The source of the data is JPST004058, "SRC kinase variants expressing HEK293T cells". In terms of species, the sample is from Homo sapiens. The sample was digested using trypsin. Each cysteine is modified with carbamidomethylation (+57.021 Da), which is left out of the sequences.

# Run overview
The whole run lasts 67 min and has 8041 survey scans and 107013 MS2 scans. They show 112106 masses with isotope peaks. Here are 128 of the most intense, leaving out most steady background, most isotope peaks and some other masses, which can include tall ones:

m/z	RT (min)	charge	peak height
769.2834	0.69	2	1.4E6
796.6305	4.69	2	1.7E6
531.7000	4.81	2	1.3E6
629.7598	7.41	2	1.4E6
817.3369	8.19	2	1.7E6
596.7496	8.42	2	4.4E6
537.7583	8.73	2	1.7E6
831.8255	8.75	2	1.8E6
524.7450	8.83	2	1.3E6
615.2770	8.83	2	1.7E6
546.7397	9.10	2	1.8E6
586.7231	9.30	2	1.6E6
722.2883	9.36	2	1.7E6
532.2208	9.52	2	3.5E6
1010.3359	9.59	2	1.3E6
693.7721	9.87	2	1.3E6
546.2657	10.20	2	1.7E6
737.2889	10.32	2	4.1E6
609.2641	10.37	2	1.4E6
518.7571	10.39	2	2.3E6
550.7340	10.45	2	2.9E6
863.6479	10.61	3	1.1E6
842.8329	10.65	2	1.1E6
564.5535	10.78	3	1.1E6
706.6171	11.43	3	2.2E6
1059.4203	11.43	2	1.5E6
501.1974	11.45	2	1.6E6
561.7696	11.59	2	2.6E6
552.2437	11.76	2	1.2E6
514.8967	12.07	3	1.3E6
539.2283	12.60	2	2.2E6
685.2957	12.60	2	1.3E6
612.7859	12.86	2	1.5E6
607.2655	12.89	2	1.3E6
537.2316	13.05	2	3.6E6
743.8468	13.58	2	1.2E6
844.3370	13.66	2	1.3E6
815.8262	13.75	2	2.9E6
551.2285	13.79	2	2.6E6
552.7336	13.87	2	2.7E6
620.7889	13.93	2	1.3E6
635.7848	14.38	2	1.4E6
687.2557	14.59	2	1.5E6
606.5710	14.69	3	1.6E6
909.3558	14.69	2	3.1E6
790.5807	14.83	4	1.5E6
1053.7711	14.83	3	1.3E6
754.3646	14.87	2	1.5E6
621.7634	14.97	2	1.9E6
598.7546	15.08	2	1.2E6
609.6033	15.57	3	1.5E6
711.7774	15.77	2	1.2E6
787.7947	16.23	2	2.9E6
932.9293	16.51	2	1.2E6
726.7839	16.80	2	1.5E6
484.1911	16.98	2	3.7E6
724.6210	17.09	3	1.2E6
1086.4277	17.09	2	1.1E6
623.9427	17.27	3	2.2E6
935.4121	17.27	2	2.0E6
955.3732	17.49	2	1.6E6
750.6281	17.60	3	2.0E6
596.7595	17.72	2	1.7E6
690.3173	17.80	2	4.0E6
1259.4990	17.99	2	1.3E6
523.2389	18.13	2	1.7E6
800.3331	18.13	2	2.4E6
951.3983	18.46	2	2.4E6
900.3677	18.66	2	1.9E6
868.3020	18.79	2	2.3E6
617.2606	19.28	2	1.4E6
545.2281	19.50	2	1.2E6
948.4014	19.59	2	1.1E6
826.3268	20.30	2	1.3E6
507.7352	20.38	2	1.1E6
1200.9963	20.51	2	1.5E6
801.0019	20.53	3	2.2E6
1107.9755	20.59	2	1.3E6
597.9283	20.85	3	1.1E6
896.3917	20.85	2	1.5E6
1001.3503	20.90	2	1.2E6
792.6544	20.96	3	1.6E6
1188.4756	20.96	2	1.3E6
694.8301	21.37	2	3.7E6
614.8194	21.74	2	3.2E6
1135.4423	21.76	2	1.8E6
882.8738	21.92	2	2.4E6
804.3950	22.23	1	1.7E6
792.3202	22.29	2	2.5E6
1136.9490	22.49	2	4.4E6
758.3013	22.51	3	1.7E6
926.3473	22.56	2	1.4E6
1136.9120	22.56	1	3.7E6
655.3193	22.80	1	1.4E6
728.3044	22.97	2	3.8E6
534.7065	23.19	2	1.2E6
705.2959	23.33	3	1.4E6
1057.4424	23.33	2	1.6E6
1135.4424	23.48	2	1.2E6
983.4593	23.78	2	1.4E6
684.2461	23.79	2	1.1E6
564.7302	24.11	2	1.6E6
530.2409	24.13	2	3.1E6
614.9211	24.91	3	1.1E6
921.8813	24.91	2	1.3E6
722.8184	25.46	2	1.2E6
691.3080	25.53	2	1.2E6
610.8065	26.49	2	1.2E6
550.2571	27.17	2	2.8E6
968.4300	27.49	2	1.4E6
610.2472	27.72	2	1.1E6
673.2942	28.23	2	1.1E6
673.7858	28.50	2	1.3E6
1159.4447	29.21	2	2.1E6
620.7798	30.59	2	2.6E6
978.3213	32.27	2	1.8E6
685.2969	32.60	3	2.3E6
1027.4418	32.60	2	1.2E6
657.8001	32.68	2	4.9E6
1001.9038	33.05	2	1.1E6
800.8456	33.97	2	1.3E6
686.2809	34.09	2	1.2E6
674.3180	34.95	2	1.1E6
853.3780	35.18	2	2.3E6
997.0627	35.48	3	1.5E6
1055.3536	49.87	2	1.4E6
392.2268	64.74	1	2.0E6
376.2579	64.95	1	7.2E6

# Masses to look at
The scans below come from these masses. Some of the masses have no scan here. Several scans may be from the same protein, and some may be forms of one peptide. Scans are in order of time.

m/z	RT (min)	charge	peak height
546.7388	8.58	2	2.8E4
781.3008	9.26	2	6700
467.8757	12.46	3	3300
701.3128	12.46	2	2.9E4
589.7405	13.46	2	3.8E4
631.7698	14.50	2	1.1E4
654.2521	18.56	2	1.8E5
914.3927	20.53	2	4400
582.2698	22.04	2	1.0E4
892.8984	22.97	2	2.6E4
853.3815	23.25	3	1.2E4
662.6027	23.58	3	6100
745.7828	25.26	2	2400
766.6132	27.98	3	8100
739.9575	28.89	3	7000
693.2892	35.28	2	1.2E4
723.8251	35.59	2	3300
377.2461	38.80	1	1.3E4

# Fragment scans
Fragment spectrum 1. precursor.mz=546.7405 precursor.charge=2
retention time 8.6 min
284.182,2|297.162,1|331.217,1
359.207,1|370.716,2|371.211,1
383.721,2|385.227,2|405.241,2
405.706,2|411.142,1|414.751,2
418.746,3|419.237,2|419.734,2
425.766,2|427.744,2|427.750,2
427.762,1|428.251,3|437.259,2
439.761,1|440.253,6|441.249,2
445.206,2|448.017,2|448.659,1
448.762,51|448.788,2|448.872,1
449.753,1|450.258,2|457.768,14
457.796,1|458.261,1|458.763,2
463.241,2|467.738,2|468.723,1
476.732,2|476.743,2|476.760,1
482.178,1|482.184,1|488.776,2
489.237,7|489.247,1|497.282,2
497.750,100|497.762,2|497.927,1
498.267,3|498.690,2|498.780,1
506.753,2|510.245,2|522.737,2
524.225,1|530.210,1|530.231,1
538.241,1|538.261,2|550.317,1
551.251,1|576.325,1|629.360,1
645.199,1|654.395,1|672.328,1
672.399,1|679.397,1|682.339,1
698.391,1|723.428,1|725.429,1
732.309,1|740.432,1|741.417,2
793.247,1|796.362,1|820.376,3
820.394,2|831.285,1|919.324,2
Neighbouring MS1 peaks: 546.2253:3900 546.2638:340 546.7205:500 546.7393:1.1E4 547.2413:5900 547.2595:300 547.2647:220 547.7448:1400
Interpretation: S(ph)RSAS(ph)LRR
Reliability: 0.95
Alternative assignments: none in contention
Marked peaks:
  497.750 precursor-H3PO4++
  820.376 b7-H3PO4
  463.241 y7++
  331.217 y2
  411.142 b3
  682.339 y5
  482.178 b4

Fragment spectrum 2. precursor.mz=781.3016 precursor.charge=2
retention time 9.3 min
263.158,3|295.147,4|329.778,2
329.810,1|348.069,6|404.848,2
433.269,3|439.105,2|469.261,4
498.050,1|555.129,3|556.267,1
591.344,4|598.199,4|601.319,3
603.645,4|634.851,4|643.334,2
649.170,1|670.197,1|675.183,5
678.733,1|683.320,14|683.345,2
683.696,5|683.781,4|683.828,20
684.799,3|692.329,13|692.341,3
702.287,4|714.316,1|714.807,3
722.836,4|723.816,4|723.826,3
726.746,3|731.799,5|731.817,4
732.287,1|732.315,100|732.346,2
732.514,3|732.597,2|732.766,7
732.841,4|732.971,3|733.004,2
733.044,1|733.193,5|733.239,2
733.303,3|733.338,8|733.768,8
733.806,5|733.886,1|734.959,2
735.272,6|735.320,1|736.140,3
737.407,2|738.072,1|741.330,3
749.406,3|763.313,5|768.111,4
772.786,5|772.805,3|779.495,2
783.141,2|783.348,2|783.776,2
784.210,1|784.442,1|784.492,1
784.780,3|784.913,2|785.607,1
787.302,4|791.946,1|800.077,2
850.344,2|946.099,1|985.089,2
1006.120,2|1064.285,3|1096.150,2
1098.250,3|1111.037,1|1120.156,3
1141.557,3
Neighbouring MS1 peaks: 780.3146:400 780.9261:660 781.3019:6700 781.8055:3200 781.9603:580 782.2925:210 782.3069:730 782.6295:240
Interpretation: no confident match

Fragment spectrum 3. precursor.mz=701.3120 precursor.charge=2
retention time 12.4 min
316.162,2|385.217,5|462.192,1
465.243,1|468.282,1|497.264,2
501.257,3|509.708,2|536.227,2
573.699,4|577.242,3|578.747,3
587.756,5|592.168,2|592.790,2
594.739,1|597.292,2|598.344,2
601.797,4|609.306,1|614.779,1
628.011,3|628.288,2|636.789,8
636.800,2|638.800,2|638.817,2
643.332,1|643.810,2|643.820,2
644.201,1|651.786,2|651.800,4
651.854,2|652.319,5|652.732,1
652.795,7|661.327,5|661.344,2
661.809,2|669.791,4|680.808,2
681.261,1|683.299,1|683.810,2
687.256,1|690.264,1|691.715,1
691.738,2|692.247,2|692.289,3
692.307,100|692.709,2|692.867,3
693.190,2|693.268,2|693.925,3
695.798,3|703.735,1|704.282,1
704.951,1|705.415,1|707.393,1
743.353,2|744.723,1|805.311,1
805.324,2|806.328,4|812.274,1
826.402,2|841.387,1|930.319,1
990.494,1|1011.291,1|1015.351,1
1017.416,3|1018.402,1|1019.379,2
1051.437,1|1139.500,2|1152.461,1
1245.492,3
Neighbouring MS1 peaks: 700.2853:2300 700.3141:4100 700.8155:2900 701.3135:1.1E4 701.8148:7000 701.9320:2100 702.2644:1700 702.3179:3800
Interpretation: EVRPDTQY(ph)TGR
Reliability: 0.98
Alternative assignments: none in contention
Marked peaks:
  692.307 precursor-H2O++
  636.789 y10++
  385.217 b3
  652.319 precursor-H3PO4++
  578.747 y9-NH3++
  577.242 b9-NH3++
  1017.416 y8
  628.288 y10-NH3++
  597.292 b5
  805.324 y6
  316.162 y3-NH3
  826.402 b7
  465.243 b4-NH3
  1152.461 b9-H2O
  1051.437 b8-H2O
  704.282 y5
  687.256 y5-NH3

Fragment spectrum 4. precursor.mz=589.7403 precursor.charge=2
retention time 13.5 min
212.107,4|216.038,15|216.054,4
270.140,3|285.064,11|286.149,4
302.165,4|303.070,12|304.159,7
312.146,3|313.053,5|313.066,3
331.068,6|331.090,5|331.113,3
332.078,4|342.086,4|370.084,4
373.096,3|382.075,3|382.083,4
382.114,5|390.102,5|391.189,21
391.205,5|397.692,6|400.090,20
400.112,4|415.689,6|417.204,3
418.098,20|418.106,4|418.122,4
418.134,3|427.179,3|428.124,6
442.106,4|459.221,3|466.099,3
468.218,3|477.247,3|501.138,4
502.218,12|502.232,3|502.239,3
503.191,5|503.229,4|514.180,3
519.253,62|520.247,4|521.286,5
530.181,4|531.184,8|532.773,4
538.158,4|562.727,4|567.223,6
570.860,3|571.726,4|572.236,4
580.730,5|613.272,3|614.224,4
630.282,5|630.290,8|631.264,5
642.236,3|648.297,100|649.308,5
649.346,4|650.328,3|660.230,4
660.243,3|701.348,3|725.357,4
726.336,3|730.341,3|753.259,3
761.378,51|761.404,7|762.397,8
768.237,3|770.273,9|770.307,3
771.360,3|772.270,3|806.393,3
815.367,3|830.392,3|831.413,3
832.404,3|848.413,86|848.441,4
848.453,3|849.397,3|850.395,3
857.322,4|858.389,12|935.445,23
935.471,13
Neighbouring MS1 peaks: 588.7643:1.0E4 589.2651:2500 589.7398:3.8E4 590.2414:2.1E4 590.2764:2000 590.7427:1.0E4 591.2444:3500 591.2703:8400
Interpretation: Y(ph)SSLEQSER
Reliability: 0.99
Alternative assignments: none in contention
Marked peaks:
  648.297 y5
  848.413 y7
  519.253 y4
  761.378 y6
  935.445 y8
  391.189 y3
  418.098 b3
  400.090 b3-H2O
  216.038 a1
  303.070 a2
  770.273 b6-H2O
  531.184 b4
  304.159 y2
  331.068 b2
  503.191 a4
  580.730 precursor-H2O++
  313.053 b2-H2O
  631.264 y5-NH3
  390.102 a3
  630.282 y5-H2O
  660.230 b5
  857.322 b7-H2O
  286.149 y2-H2O
  502.232 y4-NH3
  468.218 y8++
  830.392 y7-H2O
  459.221 y8-H2O++

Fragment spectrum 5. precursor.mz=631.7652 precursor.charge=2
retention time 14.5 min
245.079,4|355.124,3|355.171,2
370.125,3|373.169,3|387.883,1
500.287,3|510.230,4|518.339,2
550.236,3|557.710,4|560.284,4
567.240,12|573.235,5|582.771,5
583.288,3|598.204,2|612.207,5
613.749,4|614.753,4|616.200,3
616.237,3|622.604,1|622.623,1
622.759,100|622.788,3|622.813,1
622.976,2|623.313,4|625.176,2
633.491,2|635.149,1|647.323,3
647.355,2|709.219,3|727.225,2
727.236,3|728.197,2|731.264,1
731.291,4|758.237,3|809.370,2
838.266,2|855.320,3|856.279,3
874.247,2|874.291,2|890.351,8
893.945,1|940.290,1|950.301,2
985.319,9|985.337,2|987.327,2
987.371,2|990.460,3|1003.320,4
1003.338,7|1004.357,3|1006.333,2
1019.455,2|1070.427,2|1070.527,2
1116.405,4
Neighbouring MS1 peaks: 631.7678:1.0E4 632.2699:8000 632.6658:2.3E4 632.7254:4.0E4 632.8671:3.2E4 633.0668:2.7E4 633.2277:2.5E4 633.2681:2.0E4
Interpretation: EDKY(ph)EEEIK
Reliability: 0.99
Alternative assignments: none in contention
Marked peaks:
  622.759 precursor-H2O++
  567.240 y8++
  985.319 b7-H2O
  890.351 y6
  1003.338 b7
  582.771 precursor-H3PO4++
  1116.405 b8
  245.079 b2
  616.200 b4
  373.169 b3
  647.323 y5
  856.279 b6-H2O
  727.236 b5-H2O
  874.291 b6

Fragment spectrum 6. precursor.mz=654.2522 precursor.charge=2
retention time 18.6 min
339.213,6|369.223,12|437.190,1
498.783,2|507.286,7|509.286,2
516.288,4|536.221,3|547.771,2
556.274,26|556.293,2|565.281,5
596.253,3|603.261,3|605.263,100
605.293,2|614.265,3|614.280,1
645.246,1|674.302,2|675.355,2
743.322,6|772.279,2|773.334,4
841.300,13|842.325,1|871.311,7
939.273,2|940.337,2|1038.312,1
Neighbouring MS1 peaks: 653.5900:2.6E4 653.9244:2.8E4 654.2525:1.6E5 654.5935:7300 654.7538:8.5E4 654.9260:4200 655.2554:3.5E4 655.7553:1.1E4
Interpretation: T(ph)KPEASGS(ph)ENK
Reliability: 0.35
Alternative assignments: T(ph)KPEAS(ph)GSENK 0.20
The site of the modification is ambiguous.
Marked peaks, assuming the first:
  605.263 precursor-H3PO4++
  536.221 b4
  674.302 y7-H3PO4
  772.279 y7
  645.246 precursor-H2O++

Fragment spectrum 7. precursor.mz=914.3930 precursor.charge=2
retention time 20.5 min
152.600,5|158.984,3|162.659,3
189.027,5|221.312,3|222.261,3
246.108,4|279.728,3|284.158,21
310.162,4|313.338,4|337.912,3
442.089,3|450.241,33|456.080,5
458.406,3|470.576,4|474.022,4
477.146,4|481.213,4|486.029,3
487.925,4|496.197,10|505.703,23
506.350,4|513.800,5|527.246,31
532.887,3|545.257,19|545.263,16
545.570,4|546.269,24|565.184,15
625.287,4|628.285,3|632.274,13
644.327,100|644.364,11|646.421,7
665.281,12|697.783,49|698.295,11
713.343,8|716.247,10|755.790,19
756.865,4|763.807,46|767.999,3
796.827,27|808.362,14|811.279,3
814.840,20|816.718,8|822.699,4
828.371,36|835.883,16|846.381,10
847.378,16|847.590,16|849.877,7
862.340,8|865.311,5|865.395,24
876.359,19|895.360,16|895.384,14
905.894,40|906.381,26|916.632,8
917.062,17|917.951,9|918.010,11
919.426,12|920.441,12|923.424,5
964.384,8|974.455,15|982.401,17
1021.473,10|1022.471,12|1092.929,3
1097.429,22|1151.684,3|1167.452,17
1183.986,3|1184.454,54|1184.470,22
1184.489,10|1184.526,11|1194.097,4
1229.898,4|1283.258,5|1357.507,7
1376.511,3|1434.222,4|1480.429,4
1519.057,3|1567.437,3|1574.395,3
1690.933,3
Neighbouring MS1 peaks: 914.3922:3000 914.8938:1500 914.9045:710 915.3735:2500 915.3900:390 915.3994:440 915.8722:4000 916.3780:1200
Interpretation: SITDQVSDSSPY(ph)HSPK
Reliability: 0.85
Alternative assignments: none in contention
Marked peaks:
  644.327 b6
  1184.454 y10
  697.783 y12-NH3++
  763.807 y13++
  905.894 precursor-NH3++
  828.371 b8-H2O
  450.241 y4-H2O
  527.246 b5-H2O
  865.395 precursor-H3PO4++
  1097.429 y9
  284.158 b3-H2O
  545.257 b5
  982.401 y8
  1167.452 y10-NH3
  895.360 y7
  846.381 b8
  713.343 b7-H2O
  964.384 y8-H2O

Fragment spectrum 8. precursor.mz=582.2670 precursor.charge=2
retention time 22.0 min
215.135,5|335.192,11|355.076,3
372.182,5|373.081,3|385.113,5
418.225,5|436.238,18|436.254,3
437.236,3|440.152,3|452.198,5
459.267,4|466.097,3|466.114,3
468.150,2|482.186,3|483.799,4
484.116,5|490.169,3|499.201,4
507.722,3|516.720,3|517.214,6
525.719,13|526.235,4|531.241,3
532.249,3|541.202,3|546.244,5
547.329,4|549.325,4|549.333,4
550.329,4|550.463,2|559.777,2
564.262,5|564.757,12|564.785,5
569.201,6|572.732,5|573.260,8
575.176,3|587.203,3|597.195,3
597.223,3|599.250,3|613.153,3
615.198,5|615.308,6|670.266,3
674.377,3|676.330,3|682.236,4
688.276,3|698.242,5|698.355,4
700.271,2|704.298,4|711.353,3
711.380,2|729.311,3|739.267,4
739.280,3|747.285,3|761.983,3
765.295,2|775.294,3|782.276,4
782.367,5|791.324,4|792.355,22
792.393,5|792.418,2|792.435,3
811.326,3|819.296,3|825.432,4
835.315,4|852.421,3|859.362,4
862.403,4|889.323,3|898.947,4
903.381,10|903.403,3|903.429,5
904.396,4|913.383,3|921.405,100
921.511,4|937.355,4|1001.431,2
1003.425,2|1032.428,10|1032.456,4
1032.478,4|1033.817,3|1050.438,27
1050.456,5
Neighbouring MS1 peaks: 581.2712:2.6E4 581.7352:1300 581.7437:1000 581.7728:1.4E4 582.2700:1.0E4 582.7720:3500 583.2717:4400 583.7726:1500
Interpretation: LEEY(ph)ITTSK
Reliability: 0.99
Alternative assignments: none in contention
Marked peaks:
  921.405 y7
  1050.438 y8
  792.355 y6
  436.238 y4
  525.719 y8++
  335.192 y3
  903.381 y7-H2O
  1032.428 y8-H2O
  573.260 precursor-H2O++
  517.214 y8-NH3++
  452.198 y7-H2O++
  215.135 a2
  418.225 y4-H2O
  372.182 b3
  615.198 b4
  549.325 y5
  597.195 b4-H2O
  516.720 y8-H2O++
  373.081 internal-EY(ph)
  811.326 b6-H2O

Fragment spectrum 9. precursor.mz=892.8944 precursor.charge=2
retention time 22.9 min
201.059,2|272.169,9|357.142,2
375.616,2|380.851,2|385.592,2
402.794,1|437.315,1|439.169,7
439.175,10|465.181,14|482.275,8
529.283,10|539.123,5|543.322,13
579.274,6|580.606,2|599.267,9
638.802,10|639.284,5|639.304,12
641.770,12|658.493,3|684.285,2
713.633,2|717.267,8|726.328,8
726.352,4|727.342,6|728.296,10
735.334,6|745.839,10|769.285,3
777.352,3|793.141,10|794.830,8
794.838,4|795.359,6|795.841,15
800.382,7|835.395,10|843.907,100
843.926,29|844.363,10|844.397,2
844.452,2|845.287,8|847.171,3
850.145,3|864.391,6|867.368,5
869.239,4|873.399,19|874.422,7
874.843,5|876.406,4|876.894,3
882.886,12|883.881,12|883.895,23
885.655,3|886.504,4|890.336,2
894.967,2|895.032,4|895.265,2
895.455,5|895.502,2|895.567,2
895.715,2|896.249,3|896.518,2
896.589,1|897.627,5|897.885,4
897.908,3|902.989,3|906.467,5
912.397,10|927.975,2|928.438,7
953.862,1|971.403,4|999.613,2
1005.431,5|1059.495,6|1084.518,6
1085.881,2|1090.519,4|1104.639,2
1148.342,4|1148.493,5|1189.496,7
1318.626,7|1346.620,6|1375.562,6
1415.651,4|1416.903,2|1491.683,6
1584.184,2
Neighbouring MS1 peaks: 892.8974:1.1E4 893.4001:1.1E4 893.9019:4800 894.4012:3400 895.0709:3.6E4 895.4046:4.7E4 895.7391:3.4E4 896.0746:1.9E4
Interpretation: PVVDGEEGEPHSIS(ph)PR
Reliability: 0.75
Alternative assignments: none in contention
Marked peaks:
  843.907 precursor-H3PO4++
  883.895 precursor-H2O++
  873.399 y7
  639.304 y12-H3PO4++ 13C
  745.839 y14-H3PO4++
  912.397 b9
  844.363 y15++
  638.802 y12-H3PO4++
  272.169 y2
  726.328 b7
  439.169 y3
  1318.626 a13
  1346.620 b13
  579.274 b6-H2O
  639.284 y5
  794.838 y14++
  1090.519 y10-H3PO4
  1415.651 b14-H3PO4

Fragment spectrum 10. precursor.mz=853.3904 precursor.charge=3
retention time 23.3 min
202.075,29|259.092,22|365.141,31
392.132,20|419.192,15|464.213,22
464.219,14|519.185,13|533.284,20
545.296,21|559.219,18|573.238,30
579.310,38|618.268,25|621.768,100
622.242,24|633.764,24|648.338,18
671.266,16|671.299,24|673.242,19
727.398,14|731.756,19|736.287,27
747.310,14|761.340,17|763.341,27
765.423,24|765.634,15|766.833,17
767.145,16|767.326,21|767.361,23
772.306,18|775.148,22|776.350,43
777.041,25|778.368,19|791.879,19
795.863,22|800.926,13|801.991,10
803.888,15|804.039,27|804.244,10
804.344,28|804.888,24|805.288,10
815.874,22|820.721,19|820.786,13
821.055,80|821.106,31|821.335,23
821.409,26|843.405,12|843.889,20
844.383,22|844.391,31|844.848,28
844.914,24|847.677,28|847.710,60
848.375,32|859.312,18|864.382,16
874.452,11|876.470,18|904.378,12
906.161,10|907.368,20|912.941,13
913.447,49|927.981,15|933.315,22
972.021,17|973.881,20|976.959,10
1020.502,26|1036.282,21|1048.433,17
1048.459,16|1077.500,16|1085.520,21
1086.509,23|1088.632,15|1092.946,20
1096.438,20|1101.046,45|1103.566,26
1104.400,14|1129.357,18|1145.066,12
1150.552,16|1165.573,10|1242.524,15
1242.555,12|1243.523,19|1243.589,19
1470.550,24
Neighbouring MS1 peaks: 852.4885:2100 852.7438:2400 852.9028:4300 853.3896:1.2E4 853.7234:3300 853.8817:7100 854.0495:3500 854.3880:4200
Interpretation: MEEESQS(ph)QGRDLTLEENQVKK
Reliability: 0.70
Alternative assignments: MEEESQSQGRDLT(ph)LEENQVKK 0.15
The site of the modification is ambiguous.
Marked peaks, assuming the first:
  847.710 precursor-NH3+++
  1020.502 y17++
  765.423 y13++
  1470.550 b12
  907.368 b15++
  1092.946 b18++
  820.721 precursor-H3PO4+++
  927.981 y16-H3PO4++
  727.398 y6-H2O
  519.185 b4
  912.941 y15++
  874.452 y7
  976.959 y16++

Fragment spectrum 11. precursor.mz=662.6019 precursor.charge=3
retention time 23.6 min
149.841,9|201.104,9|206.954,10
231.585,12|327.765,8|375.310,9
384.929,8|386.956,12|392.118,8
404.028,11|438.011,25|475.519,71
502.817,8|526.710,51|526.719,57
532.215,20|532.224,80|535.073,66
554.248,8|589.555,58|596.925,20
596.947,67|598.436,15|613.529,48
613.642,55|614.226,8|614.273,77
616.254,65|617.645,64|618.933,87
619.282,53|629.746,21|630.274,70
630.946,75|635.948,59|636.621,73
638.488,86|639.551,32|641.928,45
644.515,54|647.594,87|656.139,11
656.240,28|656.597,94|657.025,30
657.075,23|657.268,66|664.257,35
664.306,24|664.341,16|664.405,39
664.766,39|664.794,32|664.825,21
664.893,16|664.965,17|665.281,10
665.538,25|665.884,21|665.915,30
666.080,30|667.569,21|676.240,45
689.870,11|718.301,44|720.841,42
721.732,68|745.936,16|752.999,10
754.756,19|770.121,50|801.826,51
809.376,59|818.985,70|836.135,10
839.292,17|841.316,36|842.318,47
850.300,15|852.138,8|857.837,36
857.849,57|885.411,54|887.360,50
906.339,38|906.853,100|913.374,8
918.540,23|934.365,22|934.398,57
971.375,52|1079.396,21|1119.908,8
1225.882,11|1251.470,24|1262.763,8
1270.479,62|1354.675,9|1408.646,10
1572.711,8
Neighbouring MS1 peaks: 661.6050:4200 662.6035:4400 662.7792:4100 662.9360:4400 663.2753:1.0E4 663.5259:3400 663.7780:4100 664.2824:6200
Interpretation: RDEMWSEGRYEY(ph)ER
Reliability: 0.60
Alternative assignments: RDEMWSEGRY(ph)EYER 0.30
The site of the modification is ambiguous.
Marked peaks, assuming the first:
  656.597 precursor-H2O+++
  526.710 y7++
  676.240 y4
  718.301 b5
  906.339 b13++
  857.837 y12++
  1251.470 y9-NH3
  934.365 b7
  532.215 b4
  839.292 y5

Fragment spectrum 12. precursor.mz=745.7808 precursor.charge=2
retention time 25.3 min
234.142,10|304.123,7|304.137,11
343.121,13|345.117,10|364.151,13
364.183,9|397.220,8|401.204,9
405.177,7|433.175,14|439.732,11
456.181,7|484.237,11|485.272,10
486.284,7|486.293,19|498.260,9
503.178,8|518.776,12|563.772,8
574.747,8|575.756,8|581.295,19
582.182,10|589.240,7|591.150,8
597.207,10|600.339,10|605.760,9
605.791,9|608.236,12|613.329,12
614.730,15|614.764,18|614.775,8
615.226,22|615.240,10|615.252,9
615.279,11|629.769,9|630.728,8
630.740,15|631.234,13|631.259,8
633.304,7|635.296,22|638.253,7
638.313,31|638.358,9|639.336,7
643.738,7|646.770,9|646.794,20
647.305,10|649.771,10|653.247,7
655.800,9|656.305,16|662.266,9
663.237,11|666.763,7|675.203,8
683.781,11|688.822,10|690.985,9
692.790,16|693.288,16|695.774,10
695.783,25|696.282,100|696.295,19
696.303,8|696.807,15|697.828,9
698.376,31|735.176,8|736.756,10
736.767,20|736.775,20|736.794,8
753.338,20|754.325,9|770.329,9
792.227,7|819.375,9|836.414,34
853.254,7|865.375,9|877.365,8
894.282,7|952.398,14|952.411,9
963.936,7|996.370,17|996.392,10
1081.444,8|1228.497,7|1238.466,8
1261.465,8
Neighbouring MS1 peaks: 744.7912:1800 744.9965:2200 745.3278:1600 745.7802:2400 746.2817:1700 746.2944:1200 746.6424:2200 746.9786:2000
Interpretation: FDTMY(ph)DGPSYSK
Reliability: 0.90
Alternative assignments: none in contention
Marked peaks:
  638.313 y6
  615.226 y10++ 13C
  736.775 precursor-H2O++
  753.338 y7
  581.295 y5
  996.370 y8
  614.730 y10++
  364.151 b3
  663.237 y11-H2O++
  484.237 y4
  234.142 y2
  853.254 b6

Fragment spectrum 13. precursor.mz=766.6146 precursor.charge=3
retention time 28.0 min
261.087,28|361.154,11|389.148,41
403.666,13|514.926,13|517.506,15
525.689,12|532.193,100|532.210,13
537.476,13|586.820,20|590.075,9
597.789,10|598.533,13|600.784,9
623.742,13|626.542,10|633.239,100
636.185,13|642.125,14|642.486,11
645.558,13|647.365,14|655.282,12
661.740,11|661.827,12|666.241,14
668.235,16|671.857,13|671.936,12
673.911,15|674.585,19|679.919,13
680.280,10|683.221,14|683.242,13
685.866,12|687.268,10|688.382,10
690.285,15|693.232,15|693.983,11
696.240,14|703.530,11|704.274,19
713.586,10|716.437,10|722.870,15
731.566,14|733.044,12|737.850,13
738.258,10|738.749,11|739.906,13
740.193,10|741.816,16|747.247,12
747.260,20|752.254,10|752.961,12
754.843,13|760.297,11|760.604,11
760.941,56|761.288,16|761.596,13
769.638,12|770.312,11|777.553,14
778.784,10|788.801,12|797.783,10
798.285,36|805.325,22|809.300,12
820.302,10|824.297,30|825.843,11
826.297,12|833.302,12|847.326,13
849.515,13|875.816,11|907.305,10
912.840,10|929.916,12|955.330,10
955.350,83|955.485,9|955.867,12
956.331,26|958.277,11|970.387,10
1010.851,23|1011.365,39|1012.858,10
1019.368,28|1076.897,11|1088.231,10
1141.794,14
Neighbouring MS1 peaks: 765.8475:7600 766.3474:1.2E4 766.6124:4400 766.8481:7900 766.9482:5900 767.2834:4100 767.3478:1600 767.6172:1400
Interpretation: MEQPFYHDDSY(ph)TATGY(ph)GR
Reliability: 0.50
Alternative assignments: MEQPFY(ph)HDDSYTATGY(ph)GR 0.25; MEQPFYHDDS(ph)YTATGY(ph)GR 0.15
The site of the modification is ambiguous.
Marked peaks, assuming the first:
  532.193 y4
  633.239 y5
  955.350 y15++
  760.941 precursor-NH3+++
  389.148 b3
  824.297 b13-H2O++
  1019.368 y16++
  261.087 b2
  1010.851 y16-NH3++
  805.325 y7
  747.260 b11++
  704.274 y6
  683.221 y11++
  679.919 y16+++
  833.302 b13++
  760.604 precursor-H2O+++
  361.154 a3
  738.749 b11-NH3++
  738.258 b11-H2O++
  797.783 b12++

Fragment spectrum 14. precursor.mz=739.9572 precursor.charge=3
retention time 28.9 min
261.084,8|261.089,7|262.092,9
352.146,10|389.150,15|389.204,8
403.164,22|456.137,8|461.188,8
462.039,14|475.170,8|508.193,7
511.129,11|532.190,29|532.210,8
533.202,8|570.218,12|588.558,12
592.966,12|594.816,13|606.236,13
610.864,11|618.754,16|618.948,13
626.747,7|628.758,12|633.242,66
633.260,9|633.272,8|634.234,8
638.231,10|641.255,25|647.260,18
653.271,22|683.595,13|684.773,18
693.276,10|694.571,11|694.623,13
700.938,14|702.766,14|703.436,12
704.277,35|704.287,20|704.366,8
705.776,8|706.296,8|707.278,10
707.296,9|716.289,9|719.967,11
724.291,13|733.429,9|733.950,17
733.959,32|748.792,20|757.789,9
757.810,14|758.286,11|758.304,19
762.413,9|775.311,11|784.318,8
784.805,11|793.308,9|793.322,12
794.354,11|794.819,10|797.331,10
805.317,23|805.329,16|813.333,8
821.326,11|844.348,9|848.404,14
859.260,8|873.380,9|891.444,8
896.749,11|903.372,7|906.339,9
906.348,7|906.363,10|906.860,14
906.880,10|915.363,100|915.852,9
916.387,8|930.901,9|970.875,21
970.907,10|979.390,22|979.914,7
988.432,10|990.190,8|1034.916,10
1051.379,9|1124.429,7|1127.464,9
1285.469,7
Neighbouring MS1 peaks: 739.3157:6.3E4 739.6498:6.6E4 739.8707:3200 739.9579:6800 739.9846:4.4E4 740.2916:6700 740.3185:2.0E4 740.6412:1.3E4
Interpretation: MEQPFYHDDSYTATGY(ph)GR
Reliability: 0.99
Alternative assignments: none in contention
Marked peaks:
  915.363 y15++
  633.242 y5
  704.277 y6
  532.190 y4
  403.164 y7++
  979.390 y16++
  970.875 y16-NH3++
  748.792 b12-H2O++
  733.950 precursor-H2O+++
  805.329 y7
  389.150 b3
  906.860 y15-NH3++
  702.766 y12-H2O++
  793.322 b13++
  775.311 internal-PFYHDD
  784.805 b13-NH3++
  758.286 b12++ 13C
  906.363 y15-H2O++
  1034.916 y17-H2O++
  707.278 b11++
  793.308 y13++
  757.789 b12++
  707.296 precursor-H3PO4+++
  634.234 y11-H2O++
  784.318 b13-H2O++
  633.272 b5
  475.170 y3
  1285.469 y11
  261.089 b2

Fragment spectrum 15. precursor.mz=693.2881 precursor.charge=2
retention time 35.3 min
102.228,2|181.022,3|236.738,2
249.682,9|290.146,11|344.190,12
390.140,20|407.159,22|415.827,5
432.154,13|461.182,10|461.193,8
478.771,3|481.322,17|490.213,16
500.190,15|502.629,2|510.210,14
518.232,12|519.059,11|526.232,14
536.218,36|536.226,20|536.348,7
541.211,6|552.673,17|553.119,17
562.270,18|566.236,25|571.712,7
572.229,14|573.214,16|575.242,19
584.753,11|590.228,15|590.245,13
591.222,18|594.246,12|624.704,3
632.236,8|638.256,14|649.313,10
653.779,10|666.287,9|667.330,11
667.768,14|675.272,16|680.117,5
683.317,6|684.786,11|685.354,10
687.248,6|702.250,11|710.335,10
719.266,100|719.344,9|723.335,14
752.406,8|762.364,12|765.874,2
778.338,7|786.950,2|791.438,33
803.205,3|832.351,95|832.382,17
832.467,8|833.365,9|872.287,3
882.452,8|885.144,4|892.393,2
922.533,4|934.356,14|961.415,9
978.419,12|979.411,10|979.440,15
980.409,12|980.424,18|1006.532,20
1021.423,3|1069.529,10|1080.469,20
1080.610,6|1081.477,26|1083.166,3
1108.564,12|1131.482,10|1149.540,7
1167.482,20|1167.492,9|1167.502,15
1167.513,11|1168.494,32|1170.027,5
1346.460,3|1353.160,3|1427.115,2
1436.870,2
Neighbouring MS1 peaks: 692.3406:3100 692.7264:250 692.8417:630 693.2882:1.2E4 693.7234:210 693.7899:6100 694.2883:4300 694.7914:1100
Interpretation: SMSTFIEEAY(ph)K
Reliability: 0.99
Alternative assignments: none in contention
Marked peaks:
  719.266 y5
  832.351 y6
  536.218 b5-H2O
  1081.477 y8 13C
  407.159 b4
  1080.469 y8
  390.140 y2
  575.242 y9-H2O++
  490.213 y7++
  590.228 y4
  978.419 b9-H2O
  684.786 precursor-NH3++
  702.250 y5-NH3
  461.182 y3
  649.313 b6-H2O
  979.411 y7
  961.415 y7-H2O
  1167.492 y9
  778.338 b7-H2O

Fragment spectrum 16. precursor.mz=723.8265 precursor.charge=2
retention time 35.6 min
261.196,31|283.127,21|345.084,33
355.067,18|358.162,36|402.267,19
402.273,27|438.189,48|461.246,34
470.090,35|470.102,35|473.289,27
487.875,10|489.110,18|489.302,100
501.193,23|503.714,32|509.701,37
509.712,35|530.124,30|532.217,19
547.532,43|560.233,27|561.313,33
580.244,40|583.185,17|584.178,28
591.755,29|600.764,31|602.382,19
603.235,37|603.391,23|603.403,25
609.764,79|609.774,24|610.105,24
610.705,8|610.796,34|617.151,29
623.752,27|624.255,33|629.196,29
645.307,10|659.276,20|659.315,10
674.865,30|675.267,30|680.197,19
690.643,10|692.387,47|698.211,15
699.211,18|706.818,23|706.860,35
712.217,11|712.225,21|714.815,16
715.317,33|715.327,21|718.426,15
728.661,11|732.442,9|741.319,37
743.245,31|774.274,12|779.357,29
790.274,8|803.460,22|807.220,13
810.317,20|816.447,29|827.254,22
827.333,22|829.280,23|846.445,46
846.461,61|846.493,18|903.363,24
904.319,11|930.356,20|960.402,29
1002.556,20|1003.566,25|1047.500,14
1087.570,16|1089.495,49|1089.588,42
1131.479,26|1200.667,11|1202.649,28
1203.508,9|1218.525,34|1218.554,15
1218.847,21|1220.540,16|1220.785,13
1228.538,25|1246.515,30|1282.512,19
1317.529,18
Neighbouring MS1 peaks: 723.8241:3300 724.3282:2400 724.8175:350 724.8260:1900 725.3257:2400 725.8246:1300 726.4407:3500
Interpretation: EVEY(ph)DELSAALK
Reliability: 0.99
Alternative assignments: none in contention
Marked peaks:
  489.302 y5
  609.764 y10++
  846.461 y8
  1089.495 y9
  358.162 b3
  1218.525 y10
  715.317 precursor-NH3++
  600.764 y10-H2O++
  617.151 internal-EY(ph)DE
  402.273 y4
  827.254 b6-H2O
  602.382 y6
  1282.512 b11-H2O
  583.185 b4-H2O
  714.815 precursor-H2O++
  698.211 b5-H2O
  659.315 y11++

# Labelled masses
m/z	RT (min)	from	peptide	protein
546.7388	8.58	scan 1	S(ph)RSAS(ph)LRR	SRSF7
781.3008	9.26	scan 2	not assigned	-
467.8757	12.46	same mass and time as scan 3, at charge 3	EVRPDTQY(ph)TGR	BUD23
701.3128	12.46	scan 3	EVRPDTQY(ph)TGR	BUD23
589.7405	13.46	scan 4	Y(ph)SSLEQSER	SNUPN
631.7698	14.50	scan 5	EDKY(ph)EEEIK	TPM3 (or a close relative)
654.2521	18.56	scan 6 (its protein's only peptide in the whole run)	T(ph)KPEASGS(ph)ENK (only a guess)	GUCY1A2, if the peptide is right (rests on one peptide)
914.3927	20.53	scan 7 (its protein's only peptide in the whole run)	SITDQVSDSSPY(ph)HSPK	PAX9 (rests on one peptide)
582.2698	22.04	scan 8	LEEY(ph)ITTSK	SMC1A
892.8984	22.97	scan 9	PVVDGEEGEPHSIS(ph)PR (uncertain)	-
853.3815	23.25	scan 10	MEEESQS(ph)QGRDLTLEENQVKK (site uncertain)	SMC1A
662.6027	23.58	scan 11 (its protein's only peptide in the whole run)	RDEMWSEGRYEY(ph)ER (site uncertain)	PPHLN1 (rests on one peptide)
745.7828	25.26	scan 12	FDTMY(ph)DGPSYSK	PPP1R9A
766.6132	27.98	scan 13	MEQPFYHDDSY(ph)TATGY(ph)GR (site uncertain)	JUNB
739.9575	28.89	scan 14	MEQPFYHDDSYTATGY(ph)GR	JUNB
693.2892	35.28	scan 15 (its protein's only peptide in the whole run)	SMSTFIEEAY(ph)K	CENPQ (rests on one peptide)
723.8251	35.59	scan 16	EVEY(ph)DELSAALK	DYNC2H1
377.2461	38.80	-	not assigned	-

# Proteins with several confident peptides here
- Scans 8 and 10: 2 peptides of Structural maintenance of chromosomes protein 1A (SMC1A, Q14683). These scans cover residues 354-374 and 438-446 of its 1233 residues.